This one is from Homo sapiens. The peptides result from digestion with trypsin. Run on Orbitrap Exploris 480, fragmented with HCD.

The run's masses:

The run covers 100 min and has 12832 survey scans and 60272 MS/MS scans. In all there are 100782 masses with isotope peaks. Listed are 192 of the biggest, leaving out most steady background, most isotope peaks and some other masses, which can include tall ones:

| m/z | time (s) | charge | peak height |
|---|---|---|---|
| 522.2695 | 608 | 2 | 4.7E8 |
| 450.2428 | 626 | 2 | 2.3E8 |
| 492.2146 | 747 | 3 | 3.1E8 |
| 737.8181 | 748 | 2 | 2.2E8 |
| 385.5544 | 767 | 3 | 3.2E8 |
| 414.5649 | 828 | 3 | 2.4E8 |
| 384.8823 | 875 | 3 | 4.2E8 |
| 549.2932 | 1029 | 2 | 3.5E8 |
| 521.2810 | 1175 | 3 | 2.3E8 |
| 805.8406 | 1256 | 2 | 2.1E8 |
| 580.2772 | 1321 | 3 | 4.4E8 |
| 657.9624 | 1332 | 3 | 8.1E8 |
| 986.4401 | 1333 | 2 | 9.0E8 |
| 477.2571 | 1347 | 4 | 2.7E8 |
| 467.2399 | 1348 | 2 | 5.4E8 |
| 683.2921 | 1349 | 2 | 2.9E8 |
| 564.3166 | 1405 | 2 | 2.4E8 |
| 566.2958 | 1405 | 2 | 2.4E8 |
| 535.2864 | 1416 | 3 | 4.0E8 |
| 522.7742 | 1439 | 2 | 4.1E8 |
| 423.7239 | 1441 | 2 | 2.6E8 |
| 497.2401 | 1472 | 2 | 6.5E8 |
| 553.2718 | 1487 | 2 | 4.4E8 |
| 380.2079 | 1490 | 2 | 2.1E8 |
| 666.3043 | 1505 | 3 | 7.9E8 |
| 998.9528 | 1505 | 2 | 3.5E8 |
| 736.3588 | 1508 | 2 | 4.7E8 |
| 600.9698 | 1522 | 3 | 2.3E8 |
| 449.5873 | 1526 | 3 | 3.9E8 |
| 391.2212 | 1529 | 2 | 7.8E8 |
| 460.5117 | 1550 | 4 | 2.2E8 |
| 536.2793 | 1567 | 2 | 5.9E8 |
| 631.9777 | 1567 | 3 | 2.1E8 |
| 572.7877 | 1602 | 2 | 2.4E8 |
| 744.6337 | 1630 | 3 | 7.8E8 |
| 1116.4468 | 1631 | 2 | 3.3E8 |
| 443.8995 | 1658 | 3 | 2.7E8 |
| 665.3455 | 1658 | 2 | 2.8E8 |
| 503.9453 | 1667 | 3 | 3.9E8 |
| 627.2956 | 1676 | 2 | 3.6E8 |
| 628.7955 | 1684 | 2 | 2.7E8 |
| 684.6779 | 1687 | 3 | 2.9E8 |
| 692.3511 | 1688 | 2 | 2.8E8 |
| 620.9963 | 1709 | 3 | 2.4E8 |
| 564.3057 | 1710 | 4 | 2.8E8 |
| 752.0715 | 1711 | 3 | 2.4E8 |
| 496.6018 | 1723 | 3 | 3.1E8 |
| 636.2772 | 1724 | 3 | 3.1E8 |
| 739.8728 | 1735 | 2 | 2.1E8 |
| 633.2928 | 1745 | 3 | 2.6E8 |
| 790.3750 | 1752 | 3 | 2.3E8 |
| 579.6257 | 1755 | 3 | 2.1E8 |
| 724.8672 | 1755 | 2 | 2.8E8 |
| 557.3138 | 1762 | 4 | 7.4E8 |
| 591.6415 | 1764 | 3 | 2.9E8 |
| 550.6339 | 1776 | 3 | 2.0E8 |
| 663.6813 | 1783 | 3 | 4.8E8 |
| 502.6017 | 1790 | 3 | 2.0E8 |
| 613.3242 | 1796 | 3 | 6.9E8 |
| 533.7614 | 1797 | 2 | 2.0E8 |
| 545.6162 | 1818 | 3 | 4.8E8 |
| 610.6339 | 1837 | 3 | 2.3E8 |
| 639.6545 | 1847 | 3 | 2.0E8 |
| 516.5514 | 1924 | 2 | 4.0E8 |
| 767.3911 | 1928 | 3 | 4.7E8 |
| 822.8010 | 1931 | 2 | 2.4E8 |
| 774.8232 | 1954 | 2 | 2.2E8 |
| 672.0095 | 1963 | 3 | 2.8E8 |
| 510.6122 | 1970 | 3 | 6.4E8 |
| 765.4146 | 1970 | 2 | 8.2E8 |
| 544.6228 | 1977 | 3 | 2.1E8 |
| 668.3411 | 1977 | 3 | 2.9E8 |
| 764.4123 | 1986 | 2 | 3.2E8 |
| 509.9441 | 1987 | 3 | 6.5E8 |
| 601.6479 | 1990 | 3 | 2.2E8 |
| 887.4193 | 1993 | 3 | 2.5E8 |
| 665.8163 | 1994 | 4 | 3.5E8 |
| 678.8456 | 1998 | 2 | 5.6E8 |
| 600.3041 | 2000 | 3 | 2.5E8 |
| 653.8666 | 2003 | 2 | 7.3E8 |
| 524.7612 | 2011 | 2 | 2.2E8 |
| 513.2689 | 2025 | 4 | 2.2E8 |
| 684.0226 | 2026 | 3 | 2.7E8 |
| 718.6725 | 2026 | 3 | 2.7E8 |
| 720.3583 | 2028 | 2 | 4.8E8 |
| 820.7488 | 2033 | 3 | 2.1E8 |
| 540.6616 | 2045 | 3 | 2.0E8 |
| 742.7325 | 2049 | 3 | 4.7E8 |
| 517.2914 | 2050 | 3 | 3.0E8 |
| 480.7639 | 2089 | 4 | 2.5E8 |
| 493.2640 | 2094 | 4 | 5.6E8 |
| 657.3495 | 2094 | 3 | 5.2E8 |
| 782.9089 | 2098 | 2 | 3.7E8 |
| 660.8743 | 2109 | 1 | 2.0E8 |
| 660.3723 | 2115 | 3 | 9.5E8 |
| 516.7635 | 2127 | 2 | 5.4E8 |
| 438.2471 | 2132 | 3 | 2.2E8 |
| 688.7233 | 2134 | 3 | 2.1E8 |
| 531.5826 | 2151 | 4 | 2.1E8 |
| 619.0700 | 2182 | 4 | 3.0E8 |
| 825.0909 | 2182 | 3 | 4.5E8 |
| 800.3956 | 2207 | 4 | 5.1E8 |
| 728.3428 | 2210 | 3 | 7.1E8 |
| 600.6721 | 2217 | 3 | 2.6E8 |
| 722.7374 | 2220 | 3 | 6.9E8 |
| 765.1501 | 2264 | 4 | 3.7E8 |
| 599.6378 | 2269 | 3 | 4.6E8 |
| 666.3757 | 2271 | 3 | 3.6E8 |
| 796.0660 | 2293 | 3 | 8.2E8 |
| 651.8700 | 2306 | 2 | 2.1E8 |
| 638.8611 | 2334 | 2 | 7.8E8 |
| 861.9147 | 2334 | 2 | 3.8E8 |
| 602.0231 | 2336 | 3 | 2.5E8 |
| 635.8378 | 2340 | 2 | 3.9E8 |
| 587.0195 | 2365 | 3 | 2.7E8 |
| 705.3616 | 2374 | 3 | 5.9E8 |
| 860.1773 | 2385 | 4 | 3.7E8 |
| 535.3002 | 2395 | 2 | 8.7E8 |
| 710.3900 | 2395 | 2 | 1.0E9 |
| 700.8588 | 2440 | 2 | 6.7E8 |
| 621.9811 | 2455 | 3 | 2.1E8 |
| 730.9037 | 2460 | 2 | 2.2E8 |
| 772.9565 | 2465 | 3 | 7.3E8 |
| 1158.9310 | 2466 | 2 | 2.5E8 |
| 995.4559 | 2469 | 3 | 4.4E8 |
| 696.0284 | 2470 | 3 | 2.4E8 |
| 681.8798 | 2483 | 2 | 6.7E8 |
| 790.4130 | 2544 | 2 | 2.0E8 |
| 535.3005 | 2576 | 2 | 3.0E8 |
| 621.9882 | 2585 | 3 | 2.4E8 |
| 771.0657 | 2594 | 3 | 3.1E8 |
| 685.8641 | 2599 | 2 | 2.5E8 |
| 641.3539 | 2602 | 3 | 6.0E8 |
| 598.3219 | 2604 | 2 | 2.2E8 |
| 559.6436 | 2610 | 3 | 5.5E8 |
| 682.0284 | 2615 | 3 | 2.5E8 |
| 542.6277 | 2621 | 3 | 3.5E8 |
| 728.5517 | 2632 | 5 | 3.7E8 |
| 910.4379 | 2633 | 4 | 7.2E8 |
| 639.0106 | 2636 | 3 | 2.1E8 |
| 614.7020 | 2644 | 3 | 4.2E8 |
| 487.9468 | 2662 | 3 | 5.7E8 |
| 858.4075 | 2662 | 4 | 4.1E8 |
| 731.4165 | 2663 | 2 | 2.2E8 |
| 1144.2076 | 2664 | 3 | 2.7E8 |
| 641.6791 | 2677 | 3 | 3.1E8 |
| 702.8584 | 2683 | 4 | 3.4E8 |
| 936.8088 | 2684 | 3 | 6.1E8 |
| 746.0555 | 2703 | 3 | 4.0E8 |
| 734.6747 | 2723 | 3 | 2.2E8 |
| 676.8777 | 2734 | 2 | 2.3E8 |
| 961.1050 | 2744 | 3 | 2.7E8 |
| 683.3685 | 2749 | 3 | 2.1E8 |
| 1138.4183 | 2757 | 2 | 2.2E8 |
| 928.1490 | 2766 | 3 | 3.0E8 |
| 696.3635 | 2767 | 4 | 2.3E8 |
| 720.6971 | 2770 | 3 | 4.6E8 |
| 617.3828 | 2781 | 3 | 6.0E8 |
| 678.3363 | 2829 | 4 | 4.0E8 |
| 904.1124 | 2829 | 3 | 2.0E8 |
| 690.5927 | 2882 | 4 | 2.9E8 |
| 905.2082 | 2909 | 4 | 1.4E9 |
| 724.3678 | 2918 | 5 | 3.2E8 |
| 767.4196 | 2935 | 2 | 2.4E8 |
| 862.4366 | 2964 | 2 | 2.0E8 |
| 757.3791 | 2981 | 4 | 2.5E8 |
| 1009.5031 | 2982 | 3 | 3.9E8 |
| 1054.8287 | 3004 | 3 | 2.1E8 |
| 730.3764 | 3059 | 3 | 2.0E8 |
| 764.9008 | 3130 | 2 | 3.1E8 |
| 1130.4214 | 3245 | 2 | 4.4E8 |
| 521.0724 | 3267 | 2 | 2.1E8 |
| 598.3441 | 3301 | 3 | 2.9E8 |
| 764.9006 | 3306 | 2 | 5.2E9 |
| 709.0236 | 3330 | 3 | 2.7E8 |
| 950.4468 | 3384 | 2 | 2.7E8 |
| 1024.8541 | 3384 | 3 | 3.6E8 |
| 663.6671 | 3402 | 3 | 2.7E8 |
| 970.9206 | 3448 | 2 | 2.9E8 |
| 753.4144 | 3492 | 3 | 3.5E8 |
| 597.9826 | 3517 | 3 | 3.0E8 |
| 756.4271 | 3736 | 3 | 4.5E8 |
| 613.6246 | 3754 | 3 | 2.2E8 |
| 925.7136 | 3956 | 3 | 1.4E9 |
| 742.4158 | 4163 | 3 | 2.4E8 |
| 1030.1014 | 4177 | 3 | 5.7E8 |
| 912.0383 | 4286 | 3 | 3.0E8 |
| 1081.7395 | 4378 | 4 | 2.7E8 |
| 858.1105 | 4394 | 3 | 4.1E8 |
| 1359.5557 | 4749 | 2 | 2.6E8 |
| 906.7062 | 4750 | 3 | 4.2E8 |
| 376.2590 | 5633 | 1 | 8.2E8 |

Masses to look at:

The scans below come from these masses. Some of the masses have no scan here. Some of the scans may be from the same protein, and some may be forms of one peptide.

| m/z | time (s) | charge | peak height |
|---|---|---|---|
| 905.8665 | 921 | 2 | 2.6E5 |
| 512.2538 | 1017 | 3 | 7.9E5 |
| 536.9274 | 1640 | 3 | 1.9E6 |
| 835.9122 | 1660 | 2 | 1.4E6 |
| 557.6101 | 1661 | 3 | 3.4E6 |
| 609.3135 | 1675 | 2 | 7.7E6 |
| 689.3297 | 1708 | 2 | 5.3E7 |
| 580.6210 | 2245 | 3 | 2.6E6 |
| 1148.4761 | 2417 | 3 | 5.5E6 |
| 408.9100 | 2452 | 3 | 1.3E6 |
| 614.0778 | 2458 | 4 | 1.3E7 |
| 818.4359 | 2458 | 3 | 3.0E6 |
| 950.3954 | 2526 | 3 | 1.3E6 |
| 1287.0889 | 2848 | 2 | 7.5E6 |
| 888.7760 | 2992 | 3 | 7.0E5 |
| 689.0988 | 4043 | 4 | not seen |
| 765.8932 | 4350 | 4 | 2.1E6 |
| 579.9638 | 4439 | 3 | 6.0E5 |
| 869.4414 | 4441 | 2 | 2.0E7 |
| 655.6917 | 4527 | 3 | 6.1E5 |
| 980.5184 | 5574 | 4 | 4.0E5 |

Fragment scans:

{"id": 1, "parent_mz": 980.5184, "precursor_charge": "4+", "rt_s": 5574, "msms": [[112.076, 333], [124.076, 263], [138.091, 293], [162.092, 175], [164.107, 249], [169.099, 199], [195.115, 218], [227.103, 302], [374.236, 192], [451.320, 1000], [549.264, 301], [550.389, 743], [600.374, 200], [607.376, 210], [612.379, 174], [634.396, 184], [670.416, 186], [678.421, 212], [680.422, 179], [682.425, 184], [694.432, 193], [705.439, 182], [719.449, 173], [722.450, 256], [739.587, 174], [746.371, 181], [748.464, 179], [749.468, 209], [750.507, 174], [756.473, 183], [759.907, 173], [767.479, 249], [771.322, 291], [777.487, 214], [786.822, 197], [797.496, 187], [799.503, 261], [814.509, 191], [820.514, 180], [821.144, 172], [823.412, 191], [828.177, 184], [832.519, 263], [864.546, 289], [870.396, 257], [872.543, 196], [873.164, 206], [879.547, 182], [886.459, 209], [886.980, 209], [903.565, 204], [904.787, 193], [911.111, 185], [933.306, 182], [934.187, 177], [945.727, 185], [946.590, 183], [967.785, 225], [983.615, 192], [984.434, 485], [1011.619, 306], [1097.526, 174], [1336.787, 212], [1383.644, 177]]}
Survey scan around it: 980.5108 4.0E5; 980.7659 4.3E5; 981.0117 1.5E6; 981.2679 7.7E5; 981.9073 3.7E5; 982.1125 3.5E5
Top hit: (tmtpro)-S(ph)PSDVNISAQPALSNFISQLEPEVFNSLVK(tmtpro) - 80% / (tmtpro)-SPS(ph)DVNISAQPALSNFISQLEPEVFNSLVK(tmtpro) - 10%
The fragments leave the site open.
Source protein: Protein TASOR (TASOR, Q9UK61)
Explained peaks (top candidate):
m/z 451.320: y1
m/z 550.389: y2
m/z 984.434: b6
m/z 1011.619: y6
m/z 771.322: b4
m/z 864.546: y5
m/z 870.396: b5
m/z 1336.787: y9
m/z 886.459: b6-H3PO4
m/z 1383.644: b10
m/z 750.507: y4
m/z 1097.526: b7

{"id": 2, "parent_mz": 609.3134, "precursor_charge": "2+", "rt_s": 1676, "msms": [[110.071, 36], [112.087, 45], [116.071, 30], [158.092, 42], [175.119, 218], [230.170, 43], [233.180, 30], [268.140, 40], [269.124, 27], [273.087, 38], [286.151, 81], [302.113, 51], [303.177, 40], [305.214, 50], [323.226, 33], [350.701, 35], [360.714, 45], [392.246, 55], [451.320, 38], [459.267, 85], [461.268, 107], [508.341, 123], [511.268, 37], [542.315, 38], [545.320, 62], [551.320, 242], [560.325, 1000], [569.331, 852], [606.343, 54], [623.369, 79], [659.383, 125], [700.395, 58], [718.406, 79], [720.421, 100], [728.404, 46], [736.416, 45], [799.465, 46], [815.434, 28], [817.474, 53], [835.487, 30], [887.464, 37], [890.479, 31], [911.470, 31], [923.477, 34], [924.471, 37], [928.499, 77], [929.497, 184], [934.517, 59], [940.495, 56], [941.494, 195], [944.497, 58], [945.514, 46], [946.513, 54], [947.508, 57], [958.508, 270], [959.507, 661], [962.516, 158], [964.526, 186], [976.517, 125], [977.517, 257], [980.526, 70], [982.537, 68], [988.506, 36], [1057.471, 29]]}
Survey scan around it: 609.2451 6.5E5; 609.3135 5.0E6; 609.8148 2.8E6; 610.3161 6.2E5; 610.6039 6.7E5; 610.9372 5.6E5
Top hit: (tmtpro)-SS(ph)VTGVQR - 98%
Source protein: TBC1 domain family member 4 (TBC1D4, O60343) (or a close relative)
Explained peaks:
m/z 175.119: y1
m/z 659.383: y6
m/z 461.268: b2-H3PO4
m/z 459.267: y4
m/z 286.151: y2-NH3
m/z 718.406: b5-H3PO4
m/z 392.246: b1
m/z 817.474: b6-H3PO4
m/z 305.214: intact tag
m/z 728.404: y7-H3PO4
m/z 112.087: imm R-NH3
m/z 158.092: y1-NH3
m/z 303.177: y2

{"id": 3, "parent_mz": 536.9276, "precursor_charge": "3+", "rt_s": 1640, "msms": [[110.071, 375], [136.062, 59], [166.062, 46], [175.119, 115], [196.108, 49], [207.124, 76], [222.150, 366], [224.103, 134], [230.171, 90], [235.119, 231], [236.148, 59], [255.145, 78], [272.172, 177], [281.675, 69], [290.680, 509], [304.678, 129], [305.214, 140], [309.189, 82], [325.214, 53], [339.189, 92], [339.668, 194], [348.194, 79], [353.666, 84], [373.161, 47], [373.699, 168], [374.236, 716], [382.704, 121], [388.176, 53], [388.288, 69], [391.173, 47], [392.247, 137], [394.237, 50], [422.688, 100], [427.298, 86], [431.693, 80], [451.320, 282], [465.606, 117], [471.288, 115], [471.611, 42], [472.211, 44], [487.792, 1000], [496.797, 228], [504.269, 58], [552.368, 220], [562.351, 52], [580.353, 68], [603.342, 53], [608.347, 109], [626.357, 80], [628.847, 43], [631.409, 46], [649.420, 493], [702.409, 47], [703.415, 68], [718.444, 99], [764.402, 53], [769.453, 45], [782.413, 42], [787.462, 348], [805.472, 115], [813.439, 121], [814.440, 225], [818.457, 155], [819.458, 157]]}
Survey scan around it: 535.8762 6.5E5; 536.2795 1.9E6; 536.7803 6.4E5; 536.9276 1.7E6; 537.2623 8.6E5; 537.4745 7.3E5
Top hit: (tmtpro)-S(ph)PHSS(ph)PTK(tmtpro) - 90% / (tmtpro)-S(ph)PHS(ph)SPTK(tmtpro) - 10%
The fragments leave the site open.
Source protein: Nck-associated protein 5-like (NCKAP5L, Q9HCH0)
Explained peaks (top candidate):
m/z 649.420: y3
m/z 110.071: imm H
m/z 451.320: y1
m/z 552.368: y2
m/z 305.214: intact tag
m/z 304.678: b3-H3PO4^2
m/z 471.288: b2-H3PO4
m/z 805.472: y5-H3PO4
m/z 608.347: b3-H3PO4
m/z 718.444: y4-H3PO4
m/z 353.666: b3^2
m/z 431.693: b5-H3PO4^2
m/z 348.194: b4-H3PO4^2
m/z 504.269: precursor-H3PO4^3
m/z 325.214: y3^2
m/z 388.176: b4-H2O^2
m/z 631.409: y3-H2O
m/z 472.211: b1

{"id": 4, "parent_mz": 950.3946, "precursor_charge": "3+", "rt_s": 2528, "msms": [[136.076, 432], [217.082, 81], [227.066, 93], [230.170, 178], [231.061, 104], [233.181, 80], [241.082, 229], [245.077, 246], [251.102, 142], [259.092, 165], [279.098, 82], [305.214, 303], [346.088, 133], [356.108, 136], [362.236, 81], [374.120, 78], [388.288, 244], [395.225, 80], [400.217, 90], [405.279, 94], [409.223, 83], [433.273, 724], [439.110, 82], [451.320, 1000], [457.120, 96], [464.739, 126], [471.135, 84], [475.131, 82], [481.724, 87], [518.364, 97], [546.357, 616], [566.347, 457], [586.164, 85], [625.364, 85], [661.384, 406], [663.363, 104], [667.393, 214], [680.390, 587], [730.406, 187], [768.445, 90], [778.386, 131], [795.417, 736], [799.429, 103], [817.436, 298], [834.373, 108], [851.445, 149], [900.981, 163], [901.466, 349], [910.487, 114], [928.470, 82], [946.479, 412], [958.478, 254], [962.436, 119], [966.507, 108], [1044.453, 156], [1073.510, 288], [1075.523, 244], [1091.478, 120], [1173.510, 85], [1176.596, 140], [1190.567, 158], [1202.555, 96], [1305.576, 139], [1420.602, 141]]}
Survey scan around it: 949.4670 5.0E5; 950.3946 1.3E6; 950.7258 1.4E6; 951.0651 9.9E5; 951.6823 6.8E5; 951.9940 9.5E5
Top hit: (tmtpro)-QIDS(ph)SEEDDDEEDYDNDK(tmtpro) - 90% / (tmtpro)-QIDSS(ph)EEDDDEEDYDNDK(tmtpro) - 10%
The fragments leave the site open.
Source protein: Chromodomain-helicase-DNA-binding protein 1 (CHD1, O14646)
Explained peaks (top candidate):
m/z 451.320: y1
m/z 795.417: y4
m/z 433.273: b1
m/z 546.357: b2
m/z 680.390: y3
m/z 566.347: y2
m/z 136.076: imm Y
m/z 946.479: b6-H3PO4
m/z 661.384: b3
m/z 305.214: intact tag
m/z 817.436: b5-H3PO4
m/z 1073.510: y6
m/z 958.478: y5
m/z 245.077: int(ED)
m/z 1075.523: b7-H3PO4
m/z 241.082: int(EE-H2O)
m/z 730.406: b4-H3PO4
m/z 259.092: int(EE)
m/z 1044.453: b6
m/z 251.102: int(DY-CO)
m/z 1420.602: b10-H3PO4
m/z 1305.576: b9-H3PO4
m/z 356.108: int(EED-H2O)
m/z 346.088: int(DDD)
m/z 778.386: y4-NH3
m/z 231.061: int(DD)
m/z 663.363: y3-NH3
m/z 518.364: a2
m/z 1202.555: y7
m/z 405.279: a1
m/z 227.066: int(ED-H2O)
m/z 1173.510: b7
m/z 279.098: int(DY)
m/z 475.131: int(EDDD)
m/z 217.082: int(SE)
m/z 374.120: int(EED)

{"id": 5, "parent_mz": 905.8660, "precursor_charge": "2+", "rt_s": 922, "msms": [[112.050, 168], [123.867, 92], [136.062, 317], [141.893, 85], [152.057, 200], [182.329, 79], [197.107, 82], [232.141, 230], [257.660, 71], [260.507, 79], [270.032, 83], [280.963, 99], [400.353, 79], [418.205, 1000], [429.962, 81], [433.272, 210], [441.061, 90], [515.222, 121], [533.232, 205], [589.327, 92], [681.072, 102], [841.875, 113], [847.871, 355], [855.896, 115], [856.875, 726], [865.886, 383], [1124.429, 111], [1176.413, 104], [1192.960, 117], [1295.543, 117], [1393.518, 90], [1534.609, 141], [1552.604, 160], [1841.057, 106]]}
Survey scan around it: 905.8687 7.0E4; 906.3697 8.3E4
Top hit: (tmtpro)-QSS(ph)SEQC(cam)SDGEGR - 60% / (tmtpro)-QS(ph)SSEQC(cam)SDGEGR - 25%
The fragments leave the site open.
Source protein: a variant or close relative of TBC1 domain family member 4 (TBC1D4, O60343)
Explained peaks (top candidate):
m/z 418.205: y4
m/z 856.875: precursor-H3PO4^2
m/z 232.141: y2
m/z 433.272: b1
m/z 533.232: y5
m/z 515.222: y5-H2O
m/z 1295.543: b9-H3PO4
m/z 1124.429: y10
m/z 589.327: b3-H3PO4
m/z 1393.518: b9

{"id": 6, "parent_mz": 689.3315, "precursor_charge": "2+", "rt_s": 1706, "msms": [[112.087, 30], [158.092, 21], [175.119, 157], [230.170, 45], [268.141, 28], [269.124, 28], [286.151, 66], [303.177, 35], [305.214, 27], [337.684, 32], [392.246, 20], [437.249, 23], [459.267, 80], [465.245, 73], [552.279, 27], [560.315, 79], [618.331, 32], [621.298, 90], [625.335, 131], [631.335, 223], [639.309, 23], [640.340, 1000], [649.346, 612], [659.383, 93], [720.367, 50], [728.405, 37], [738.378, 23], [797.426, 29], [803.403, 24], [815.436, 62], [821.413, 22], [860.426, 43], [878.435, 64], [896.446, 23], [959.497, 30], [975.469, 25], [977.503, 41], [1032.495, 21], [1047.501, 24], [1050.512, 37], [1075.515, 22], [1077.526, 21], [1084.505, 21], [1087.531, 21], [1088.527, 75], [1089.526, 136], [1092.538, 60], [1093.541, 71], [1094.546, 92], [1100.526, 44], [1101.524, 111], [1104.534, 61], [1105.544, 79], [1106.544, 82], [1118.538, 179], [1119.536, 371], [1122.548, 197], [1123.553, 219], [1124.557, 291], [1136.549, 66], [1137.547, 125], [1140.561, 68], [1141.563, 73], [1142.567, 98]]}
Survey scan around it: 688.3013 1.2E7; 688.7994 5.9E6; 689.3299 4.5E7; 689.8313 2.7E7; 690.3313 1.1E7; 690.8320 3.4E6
Compared with scan 2, the neutral mass is about 160.04 Da heavier. Shared peaks include scan 2's y1, y2, y4 and y6. Shifted by that mass: scan 2's b1 to 552.279 (b2 here).
Top hit: (tmtpro)-C(cam)SS(ph)VTGVQR - 95%
Source protein: TBC1 domain family member 4 (TBC1D4, O60343)
Explained peaks:
m/z 640.340: precursor-H3PO4^2
m/z 175.119: y1
m/z 659.383: y6
m/z 621.298: b3-H3PO4
m/z 459.267: y4
m/z 560.315: y5
m/z 465.245: b1
m/z 286.151: y2-NH3
m/z 878.435: b6-H3PO4
m/z 815.436: y8-H3PO4
m/z 720.367: b4-H3PO4
m/z 977.503: b7-H3PO4
m/z 728.405: y7-H3PO4
m/z 303.177: y2
m/z 112.087: imm R-NH3
m/z 305.214: intact tag
m/z 552.279: b2
m/z 437.249: a1
m/z 821.413: b5-H3PO4
m/z 158.092: y1-NH3

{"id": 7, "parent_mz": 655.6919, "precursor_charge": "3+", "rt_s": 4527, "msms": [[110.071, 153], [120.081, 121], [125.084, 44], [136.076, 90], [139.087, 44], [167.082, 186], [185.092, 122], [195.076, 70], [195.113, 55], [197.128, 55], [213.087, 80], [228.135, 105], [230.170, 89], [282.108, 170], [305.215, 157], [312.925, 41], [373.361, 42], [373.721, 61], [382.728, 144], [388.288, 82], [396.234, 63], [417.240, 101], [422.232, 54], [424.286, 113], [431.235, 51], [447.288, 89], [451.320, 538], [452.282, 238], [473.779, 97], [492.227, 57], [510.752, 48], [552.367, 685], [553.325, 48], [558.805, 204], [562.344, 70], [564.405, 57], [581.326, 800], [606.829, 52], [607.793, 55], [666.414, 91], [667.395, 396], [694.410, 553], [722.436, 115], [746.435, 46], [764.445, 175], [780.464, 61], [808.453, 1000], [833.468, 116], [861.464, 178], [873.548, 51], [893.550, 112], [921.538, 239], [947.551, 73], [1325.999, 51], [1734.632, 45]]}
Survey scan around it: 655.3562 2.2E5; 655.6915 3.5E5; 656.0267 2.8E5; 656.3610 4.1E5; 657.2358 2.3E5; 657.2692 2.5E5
Top hit: (tmtpro)-FEINLIS(ph)PDTK(tmtpro) - 99%
Source protein: TBC1 domain family member 4 (TBC1D4, O60343)
Explained peaks:
m/z 808.453: b4
m/z 581.326: b2
m/z 552.367: y2
m/z 694.410: b3
m/z 451.320: y1
m/z 667.395: y3
m/z 921.538: b5
m/z 452.282: b1
m/z 764.445: y4
m/z 305.215: intact tag
m/z 382.728: y4^2
m/z 185.092: int(PD-CO)
m/z 120.081: imm F
m/z 833.468: y5-H3PO4
m/z 424.286: a1
m/z 228.135: int(IN)
m/z 417.240: y5-H3PO4^2
m/z 473.779: y6-H3PO4^2
m/z 666.414: a3
m/z 213.087: int(PD)
m/z 373.721: y4-H2O^2
m/z 746.435: y4-H2O

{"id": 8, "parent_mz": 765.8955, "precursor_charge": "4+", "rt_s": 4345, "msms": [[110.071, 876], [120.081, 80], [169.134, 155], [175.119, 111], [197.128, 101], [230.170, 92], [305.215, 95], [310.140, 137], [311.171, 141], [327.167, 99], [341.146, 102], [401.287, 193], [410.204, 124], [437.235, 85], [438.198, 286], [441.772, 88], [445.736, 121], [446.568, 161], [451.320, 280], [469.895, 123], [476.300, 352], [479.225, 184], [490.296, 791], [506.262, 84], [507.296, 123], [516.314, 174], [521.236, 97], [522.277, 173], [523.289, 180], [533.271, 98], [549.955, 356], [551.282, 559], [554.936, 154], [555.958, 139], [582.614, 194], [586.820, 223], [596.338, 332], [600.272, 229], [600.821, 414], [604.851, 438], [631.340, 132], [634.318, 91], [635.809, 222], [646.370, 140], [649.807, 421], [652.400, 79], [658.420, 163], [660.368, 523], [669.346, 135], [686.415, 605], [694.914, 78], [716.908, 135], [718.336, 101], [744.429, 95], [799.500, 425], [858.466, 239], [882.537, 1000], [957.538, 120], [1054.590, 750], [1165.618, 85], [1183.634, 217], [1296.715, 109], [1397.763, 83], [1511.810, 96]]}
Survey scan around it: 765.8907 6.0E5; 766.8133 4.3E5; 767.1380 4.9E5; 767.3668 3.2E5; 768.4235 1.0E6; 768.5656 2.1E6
Top hit: (tmtpro)-DRSSS(ph)APNVHINTIEPVNIDDLIR via the M+1 peak - 40% / (tmtpro)-DRSS(ph)SAPNVHINTIEPVNIDDLIR via the M+1 peak - 35% / (tmtpro)-DRS(ph)SSAPNVHINTIEPVNIDDLIR via the M+1 peak - 25%
The fragments leave the site open.
Source protein: Serine/threonine-protein kinase B-raf (BRAF, P15056)
Explained peaks (top candidate):
m/z 110.071: imm H
m/z 1054.590: y9
m/z 551.282: b8-H3PO4^2
m/z 649.807: b9^2
m/z 600.821: b9-H3PO4^2
m/z 858.466: y7
m/z 600.272: b8^2
m/z 1183.634: y10
m/z 401.287: y3
m/z 479.225: b10^3
m/z 516.314: y4
m/z 554.936: b12^3
m/z 311.171: int(PNV)
m/z 669.346: b10-H3PO4^2
m/z 631.340: y5
m/z 445.736: b6-H3PO4^2
m/z 957.538: y8
m/z 175.119: y1
m/z 1296.715: y11
m/z 718.336: b10^2
m/z 1511.810: y13
m/z 744.429: y6
m/z 305.215: intact tag
m/z 1165.618: y10-H2O
m/z 1397.763: y12

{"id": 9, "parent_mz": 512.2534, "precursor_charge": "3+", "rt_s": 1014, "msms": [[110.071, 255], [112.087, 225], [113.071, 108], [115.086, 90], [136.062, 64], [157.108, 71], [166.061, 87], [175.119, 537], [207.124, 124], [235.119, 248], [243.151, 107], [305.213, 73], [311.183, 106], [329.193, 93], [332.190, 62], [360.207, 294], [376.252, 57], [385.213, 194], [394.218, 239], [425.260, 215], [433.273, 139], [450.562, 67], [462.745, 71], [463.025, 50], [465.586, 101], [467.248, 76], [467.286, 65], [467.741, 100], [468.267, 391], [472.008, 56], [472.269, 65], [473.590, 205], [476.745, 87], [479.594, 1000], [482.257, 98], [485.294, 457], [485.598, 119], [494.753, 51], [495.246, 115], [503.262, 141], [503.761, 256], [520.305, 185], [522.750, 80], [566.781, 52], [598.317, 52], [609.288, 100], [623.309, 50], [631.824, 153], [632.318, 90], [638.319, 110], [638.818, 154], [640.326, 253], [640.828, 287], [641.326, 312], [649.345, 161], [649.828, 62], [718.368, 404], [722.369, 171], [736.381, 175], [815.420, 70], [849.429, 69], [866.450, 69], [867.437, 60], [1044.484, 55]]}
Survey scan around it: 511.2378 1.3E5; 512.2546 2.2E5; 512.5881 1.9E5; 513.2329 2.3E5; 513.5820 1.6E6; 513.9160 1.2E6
Top hit: (tmtpro)-AGSES(ph)PHPGRR - 99%
Source protein: Nck-associated protein 5-like (NCKAP5L, Q9HCH0)
Explained peaks:
m/z 479.594: precursor-H3PO4^3
m/z 175.119: y1
m/z 485.294: y4
m/z 718.368: b5-H3PO4
m/z 468.267: y4-NH3
m/z 360.207: y6^2
m/z 110.071: imm H
m/z 235.119: int(PH)
m/z 112.087: imm R-NH3
m/z 520.305: b3
m/z 649.345: b4
m/z 433.273: b2
m/z 207.124: int(PH-CO)
m/z 243.151: y4^2
m/z 311.183: int(PGR)
m/z 476.745: b7-H3PO4^2
m/z 305.213: intact tag
m/z 157.108: y1-H2O
m/z 815.420: b6-H3PO4
m/z 467.286: y4-H2O
m/z 376.252: b1

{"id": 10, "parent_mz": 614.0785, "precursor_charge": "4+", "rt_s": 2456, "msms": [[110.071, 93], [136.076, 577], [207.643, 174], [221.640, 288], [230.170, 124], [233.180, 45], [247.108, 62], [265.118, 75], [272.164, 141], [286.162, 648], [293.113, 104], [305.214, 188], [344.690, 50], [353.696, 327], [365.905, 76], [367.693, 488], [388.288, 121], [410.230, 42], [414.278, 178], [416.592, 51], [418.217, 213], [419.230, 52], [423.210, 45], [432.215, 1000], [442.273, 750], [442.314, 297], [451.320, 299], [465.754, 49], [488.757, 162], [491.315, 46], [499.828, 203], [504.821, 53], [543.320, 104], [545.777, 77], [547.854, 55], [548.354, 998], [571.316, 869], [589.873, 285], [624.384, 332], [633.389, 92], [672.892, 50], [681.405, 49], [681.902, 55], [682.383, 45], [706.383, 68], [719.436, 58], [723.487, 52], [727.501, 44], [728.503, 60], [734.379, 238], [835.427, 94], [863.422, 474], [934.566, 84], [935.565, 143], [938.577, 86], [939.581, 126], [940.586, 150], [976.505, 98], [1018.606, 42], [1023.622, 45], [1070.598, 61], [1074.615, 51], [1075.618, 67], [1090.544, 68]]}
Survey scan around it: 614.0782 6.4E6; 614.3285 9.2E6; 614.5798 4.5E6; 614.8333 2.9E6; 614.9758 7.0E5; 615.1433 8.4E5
Top hit: (tmtpro)-HEYELNST(ph)PDK(tmtpro)K(tmtpro) - 95%
Source protein: Protein TASOR (TASOR, Q9UK61)
Explained peaks:
m/z 432.215: b4^2
m/z 548.354: y4^2
m/z 571.316: b2
m/z 442.273: b1
m/z 286.162: b2^2
m/z 136.076: imm Y
m/z 367.693: b3^2
m/z 863.422: b4
m/z 451.320: y1
m/z 442.314: y2^2
m/z 221.640: b1^2
m/z 589.873: y5-H3PO4^2
m/z 734.379: b3
m/z 499.828: y3^2
m/z 305.214: intact tag
m/z 414.278: a1
m/z 488.757: b5^2
m/z 543.320: a2
m/z 293.113: int(EY)
m/z 976.505: b5
m/z 835.427: a4
m/z 110.071: imm H
m/z 633.389: y6-H3PO4^2
m/z 545.777: b6^2
m/z 365.905: y4^3
m/z 265.118: int(EY-CO)
m/z 706.383: a3
m/z 1090.544: b6
m/z 491.315: y3-NH3^2
m/z 423.210: b4-H2O^2
m/z 682.383: y6^2

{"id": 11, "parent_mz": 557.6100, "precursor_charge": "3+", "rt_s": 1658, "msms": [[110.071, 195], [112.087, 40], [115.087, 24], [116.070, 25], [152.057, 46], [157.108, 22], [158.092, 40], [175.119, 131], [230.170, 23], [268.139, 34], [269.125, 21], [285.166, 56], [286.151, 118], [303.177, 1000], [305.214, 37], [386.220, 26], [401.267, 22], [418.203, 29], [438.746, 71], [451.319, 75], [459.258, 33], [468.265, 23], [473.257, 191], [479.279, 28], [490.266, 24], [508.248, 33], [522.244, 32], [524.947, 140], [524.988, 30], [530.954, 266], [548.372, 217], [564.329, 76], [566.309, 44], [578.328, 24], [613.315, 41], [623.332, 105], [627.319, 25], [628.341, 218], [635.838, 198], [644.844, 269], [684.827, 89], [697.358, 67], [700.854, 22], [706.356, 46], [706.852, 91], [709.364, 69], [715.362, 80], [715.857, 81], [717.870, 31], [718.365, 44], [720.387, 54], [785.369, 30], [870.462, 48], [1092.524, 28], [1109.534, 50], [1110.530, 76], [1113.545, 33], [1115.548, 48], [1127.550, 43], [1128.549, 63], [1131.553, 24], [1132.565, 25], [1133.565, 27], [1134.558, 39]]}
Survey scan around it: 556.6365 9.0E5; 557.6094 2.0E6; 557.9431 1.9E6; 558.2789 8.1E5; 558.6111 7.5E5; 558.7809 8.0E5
Top hit: (tmtpro)-SSSGPRS(ph)PLDQR - 99%
Source protein: Chromodomain-helicase-DNA-binding protein 1 (CHD1, O14646)
Explained peaks:
m/z 303.177: y2
m/z 628.341: y5
m/z 635.838: b10-H3PO4^2
m/z 473.257: b7-H3PO4^2
m/z 524.947: precursor-H3PO4^3
m/z 175.119: y1
m/z 286.151: y2-NH3
m/z 623.332: b4
m/z 684.827: b10^2
m/z 438.746: b6^2
m/z 697.358: y6-H3PO4
m/z 285.166: y2-H2O
m/z 720.387: b5
m/z 566.309: b3
m/z 112.087: imm R-NH3
m/z 158.092: y1-NH3
m/z 305.214: intact tag
m/z 522.244: b7^2
m/z 418.203: y3
m/z 479.279: b2
m/z 627.319: b9^2
m/z 578.328: b9-H3PO4^2
m/z 157.108: y1-H2O

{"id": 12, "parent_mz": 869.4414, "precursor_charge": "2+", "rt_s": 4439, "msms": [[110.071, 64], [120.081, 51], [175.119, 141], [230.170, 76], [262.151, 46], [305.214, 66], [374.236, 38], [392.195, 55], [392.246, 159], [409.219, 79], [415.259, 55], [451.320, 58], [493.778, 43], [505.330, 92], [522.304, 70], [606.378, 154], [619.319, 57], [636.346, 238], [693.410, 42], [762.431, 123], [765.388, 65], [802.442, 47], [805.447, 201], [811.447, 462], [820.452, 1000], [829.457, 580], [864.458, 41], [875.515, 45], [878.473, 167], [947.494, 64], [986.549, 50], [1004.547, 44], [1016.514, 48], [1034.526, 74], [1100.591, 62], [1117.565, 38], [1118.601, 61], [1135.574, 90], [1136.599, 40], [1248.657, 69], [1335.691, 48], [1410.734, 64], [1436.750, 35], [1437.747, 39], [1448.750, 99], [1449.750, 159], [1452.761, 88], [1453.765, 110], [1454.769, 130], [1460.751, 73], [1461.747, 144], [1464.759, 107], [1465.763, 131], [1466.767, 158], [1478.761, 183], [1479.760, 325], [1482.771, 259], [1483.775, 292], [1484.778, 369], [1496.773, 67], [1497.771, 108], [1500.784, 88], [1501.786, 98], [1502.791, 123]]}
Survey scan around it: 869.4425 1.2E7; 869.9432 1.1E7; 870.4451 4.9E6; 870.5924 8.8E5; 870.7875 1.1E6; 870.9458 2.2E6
Top hit: (tmtpro)-SLTSS(ph)LENIFSR - 99%
Source protein: TBC1 domain family member 4 (TBC1D4, O60343)
Explained peaks:
m/z 820.452: precursor-H3PO4^2
m/z 636.346: y5
m/z 878.473: y7
m/z 392.246: b1
m/z 606.378: b3
m/z 175.119: y1
m/z 762.431: b5-H3PO4
m/z 505.330: b2
m/z 1135.574: y10-H3PO4
m/z 409.219: y3
m/z 1034.526: y9-H3PO4
m/z 522.304: y4
m/z 1248.657: y11-H3PO4
m/z 305.214: intact tag
m/z 765.388: y6
m/z 947.494: y8-H3PO4
m/z 1118.601: b8-H3PO4
m/z 619.319: y5-NH3
m/z 392.195: y3-NH3
m/z 120.081: imm F
m/z 262.151: y2
m/z 875.515: b6-H3PO4
m/z 693.410: b4

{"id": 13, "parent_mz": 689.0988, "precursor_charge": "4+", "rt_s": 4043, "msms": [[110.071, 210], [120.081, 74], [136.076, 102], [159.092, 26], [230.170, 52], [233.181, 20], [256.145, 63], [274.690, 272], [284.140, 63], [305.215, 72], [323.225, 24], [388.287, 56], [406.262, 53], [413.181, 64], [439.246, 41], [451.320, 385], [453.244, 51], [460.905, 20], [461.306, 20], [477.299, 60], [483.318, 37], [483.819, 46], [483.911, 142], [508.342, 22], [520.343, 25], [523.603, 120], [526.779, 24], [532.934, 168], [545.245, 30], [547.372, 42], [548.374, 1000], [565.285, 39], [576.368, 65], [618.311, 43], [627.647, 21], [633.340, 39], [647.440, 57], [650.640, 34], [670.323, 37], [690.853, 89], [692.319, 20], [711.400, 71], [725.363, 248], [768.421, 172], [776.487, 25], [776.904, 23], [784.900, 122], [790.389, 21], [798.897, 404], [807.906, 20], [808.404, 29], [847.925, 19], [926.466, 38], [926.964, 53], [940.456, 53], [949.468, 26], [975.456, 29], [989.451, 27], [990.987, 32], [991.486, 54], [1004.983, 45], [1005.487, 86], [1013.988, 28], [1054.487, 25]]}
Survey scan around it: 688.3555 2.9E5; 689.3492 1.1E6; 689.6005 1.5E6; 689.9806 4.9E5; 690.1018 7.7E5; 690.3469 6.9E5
Top hit: (tmtpro)-TAAYGHFGRDS(ph)FPWEVPK(tmtpro) - 99%
Source protein: S-adenosylmethionine synthase isoform type-2 (MAT2A, P31153)
Explained peaks:
m/z 548.374: y2
m/z 798.897: b12-H3PO4^2
m/z 451.320: y1
m/z 274.690: y2^2
m/z 725.363: b11-H3PO4^2
m/z 110.071: imm H
m/z 768.421: b5
m/z 136.076: imm Y
m/z 690.853: b10^2
m/z 1005.487: b15-H3PO4^2+i
m/z 120.081: imm F
m/z 305.215: intact tag
m/z 711.400: b4
m/z 413.181: int(PWE)
m/z 256.145: int(PW-CO)
m/z 284.140: int(PW)
m/z 477.299: b2
m/z 647.440: y3
m/z 940.456: b14-H3PO4^2
m/z 406.262: b1
m/z 453.244: b6^2
m/z 1004.983: b15-H3PO4^2
m/z 633.340: b9^2
m/z 989.451: b14^2
m/z 159.092: imm W
m/z 520.343: a3
m/z 776.487: y4
m/z 526.779: b7^2
m/z 460.905: b10^3

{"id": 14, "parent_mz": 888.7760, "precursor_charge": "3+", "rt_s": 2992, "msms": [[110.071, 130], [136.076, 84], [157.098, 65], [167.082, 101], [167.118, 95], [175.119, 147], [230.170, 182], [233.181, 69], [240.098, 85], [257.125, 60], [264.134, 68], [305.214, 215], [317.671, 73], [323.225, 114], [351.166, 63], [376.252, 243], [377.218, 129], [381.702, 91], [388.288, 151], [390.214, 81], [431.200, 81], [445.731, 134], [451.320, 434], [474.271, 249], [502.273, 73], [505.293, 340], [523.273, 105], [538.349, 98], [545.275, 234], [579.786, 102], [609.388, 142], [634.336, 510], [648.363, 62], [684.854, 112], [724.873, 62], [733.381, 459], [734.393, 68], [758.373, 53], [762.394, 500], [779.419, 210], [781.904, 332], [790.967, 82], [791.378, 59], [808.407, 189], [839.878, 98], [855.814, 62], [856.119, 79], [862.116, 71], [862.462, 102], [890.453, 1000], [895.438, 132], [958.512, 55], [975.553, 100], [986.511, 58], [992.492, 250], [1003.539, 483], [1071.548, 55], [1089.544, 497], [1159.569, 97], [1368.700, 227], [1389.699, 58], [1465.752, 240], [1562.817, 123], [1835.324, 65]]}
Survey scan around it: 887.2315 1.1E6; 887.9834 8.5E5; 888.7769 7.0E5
Top hit: (tmtpro)-AEEQQLPPPLS(ph)PPSPSTPNHR via the M+1 peak - 99%
Source protein: Myosin phosphatase Rho-interacting protein (MPRIP, Q6WCQ1)
Explained peaks:
m/z 890.453: b5
m/z 634.336: b3
m/z 762.394: b4
m/z 1089.544: y10
m/z 1003.539: b6
m/z 733.381: y14-H3PO4^2
m/z 505.293: b2
m/z 781.904: y15-H3PO4^2
m/z 992.492: y9
m/z 376.252: b1
m/z 1465.752: y14-H3PO4
m/z 545.275: y10^2
m/z 1368.700: y13-H3PO4
m/z 305.214: intact tag
m/z 808.407: y7
m/z 175.119: y1
m/z 895.438: y8
m/z 110.071: imm H
m/z 1562.817: y15-H3PO4
m/z 684.854: y13-H3PO4^2
m/z 523.273: y4
m/z 862.462: a5
m/z 579.786: y11-H3PO4^2
m/z 257.125: int(QQ)
m/z 791.378: y7-NH3
m/z 986.511: b6-NH3

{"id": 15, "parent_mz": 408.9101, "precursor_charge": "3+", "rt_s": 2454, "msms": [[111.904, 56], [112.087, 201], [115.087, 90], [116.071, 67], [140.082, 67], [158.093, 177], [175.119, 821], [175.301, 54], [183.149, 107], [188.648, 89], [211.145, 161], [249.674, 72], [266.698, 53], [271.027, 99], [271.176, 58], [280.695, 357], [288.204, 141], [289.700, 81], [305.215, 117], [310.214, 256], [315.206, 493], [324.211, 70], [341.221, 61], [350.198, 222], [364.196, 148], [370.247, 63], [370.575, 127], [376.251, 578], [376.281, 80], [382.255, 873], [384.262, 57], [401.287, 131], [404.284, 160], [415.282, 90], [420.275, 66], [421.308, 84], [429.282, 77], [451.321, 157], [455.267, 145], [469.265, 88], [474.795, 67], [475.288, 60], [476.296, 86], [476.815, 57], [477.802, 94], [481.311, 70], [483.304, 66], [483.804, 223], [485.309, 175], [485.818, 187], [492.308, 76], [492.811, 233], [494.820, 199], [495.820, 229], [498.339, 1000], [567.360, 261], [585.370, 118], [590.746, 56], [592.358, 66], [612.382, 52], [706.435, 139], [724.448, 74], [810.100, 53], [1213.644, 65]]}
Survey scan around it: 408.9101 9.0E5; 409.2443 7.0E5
Top hit: (tmtpro)-VRS(ph)PLLR - 99%
Source protein: TBC1 domain family member 4 (TBC1D4, O60343)
Explained peaks:
m/z 498.339: y4
m/z 175.119: y1
m/z 376.251: precursor-H3PO4^3
m/z 315.206: b3-H3PO4^2
m/z 280.695: b2^2
m/z 567.360: y5-H3PO4
m/z 112.087: imm R-NH3
m/z 158.093: y1-NH3
m/z 211.145: int(PL)
m/z 404.284: b1
m/z 364.196: b3^2
m/z 288.204: y2
m/z 401.287: y3
m/z 305.215: intact tag
m/z 183.149: int(PL-CO)
m/z 469.265: b5^2
m/z 249.674: y4^2
m/z 481.311: y4-NH3
m/z 420.275: b5-H3PO4^2
m/z 271.176: y2-NH3
m/z 476.815: b6-H3PO4^2
m/z 384.262: y3-NH3

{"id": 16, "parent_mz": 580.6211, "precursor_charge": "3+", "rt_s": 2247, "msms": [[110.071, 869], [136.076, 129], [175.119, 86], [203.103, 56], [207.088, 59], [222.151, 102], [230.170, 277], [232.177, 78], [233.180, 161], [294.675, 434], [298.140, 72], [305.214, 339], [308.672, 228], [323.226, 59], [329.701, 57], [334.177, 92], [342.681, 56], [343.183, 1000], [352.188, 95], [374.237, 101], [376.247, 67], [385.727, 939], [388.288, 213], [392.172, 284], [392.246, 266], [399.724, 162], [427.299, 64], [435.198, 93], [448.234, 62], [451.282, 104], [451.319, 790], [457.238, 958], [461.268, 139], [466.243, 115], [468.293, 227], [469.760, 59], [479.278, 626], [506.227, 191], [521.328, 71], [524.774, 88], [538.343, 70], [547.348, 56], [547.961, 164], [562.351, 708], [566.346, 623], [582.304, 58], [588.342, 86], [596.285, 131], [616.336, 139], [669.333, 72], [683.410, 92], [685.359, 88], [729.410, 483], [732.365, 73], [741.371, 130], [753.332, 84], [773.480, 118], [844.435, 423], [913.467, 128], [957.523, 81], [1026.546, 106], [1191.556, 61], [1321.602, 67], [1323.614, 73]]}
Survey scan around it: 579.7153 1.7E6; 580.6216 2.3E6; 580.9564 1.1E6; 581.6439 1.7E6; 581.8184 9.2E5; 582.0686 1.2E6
Top hit: (tmtpro)-SSHS(ph)LDYDK(tmtpro) - 99%
Source protein: Protein TASOR (TASOR, Q9UK61)
Explained peaks:
m/z 343.183: b4-H3PO4^2
m/z 457.238: b6-H3PO4^2
m/z 110.071: imm H
m/z 451.319: y1
m/z 479.278: b2
m/z 566.346: y2
m/z 729.410: y3
m/z 844.435: y4
m/z 305.214: intact tag
m/z 392.172: b4^2
m/z 392.246: b1
m/z 308.672: b3^2
m/z 506.227: b6^2
m/z 547.961: precursor-H3PO4^3
m/z 399.724: b5-H3PO4^2
m/z 461.268: b2-H2O
m/z 616.336: b3
m/z 596.285: b8-H3PO4^2
m/z 136.076: imm Y
m/z 913.467: b6-H3PO4
m/z 1026.546: y6-H3PO4
m/z 451.282: a2
m/z 685.359: b4-H3PO4
m/z 588.342: a3
m/z 957.523: y5
m/z 1191.556: b8-H3PO4
m/z 582.304: y7-H3PO4^2

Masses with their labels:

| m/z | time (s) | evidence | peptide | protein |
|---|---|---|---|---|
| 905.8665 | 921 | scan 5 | (tmtpro)-QSS(ph)SEQC(cam)SDGEGR (site uncertain) | a variant or close relative of TBC1D4 |
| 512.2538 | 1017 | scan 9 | (tmtpro)-AGSES(ph)PHPGRR | NCKAP5L |
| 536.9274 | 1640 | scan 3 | (tmtpro)-S(ph)PHSS(ph)PTK(tmtpro) (site uncertain) | NCKAP5L |
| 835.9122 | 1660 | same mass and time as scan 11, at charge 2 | (tmtpro)-SSSGPRS(ph)PLDQR | CHD1 |
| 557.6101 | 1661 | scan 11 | (tmtpro)-SSSGPRS(ph)PLDQR | CHD1 |
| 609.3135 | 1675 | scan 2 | (tmtpro)-SS(ph)VTGVQR | TBC1D4 (or a close relative) |
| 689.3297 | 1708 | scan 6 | (tmtpro)-C(cam)SS(ph)VTGVQR | TBC1D4 |
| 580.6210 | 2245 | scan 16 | (tmtpro)-SSHS(ph)LDYDK(tmtpro) | TASOR |
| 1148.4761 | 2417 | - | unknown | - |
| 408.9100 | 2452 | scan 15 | (tmtpro)-VRS(ph)PLLR | TBC1D4 |
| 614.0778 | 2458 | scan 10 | (tmtpro)-HEYELNST(ph)PDK(tmtpro)K(tmtpro) | TASOR |
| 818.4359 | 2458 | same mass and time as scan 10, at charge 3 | (tmtpro)-HEYELNST(ph)PDK(tmtpro)K(tmtpro) | TASOR |
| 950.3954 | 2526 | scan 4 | (tmtpro)-QIDS(ph)SEEDDDEEDYDNDK(tmtpro) (site uncertain) | CHD1 |
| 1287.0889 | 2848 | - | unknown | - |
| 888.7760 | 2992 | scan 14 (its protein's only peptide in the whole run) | (tmtpro)-AEEQQLPPPLS(ph)PPSPSTPNHR via the M+1 peak | MPRIP (rests on one peptide) |
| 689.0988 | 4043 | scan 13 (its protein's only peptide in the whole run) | (tmtpro)-TAAYGHFGRDS(ph)FPWEVPK(tmtpro) | MAT2A (rests on one peptide) |
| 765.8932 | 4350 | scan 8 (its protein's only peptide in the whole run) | (tmtpro)-DRSSS(ph)APNVHINTIEPVNIDDLIR via the M+1 peak (site uncertain) | BRAF (rests on one peptide) |
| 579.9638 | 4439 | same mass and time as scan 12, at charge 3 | (tmtpro)-SLTSS(ph)LENIFSR | TBC1D4 |
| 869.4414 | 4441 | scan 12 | (tmtpro)-SLTSS(ph)LENIFSR | TBC1D4 |
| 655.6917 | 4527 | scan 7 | (tmtpro)-FEINLIS(ph)PDTK(tmtpro) | TBC1D4 |
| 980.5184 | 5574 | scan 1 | (tmtpro)-S(ph)PSDVNISAQPALSNFISQLEPEVFNSLVK(tmtpro) (site uncertain) | TASOR |

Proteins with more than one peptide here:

- Scans 1, 10 and 16: 3 peptides of Protein TASOR (TASOR, Q9UK61). These scans cover residues 670-678, 812-823 and 1193-1222 of its 1670 residues.
- Scans 2, 5, 6, 7, 12 and 15: 6 peptides of TBC1 domain family member 4 (TBC1D4, O60343) or of its close relatives.
- Scans 3 and 9: 2 peptides of Nck-associated protein 5-like (NCKAP5L, Q9HCH0). These scans cover residues 626-636 and 810-817 of its 1334 residues.
- Scans 4 and 11: 2 peptides of Chromodomain-helicase-DNA-binding protein 1 (CHD1, O14646). These scans cover residues 212-229 and 1671-1682 of its 1710 residues.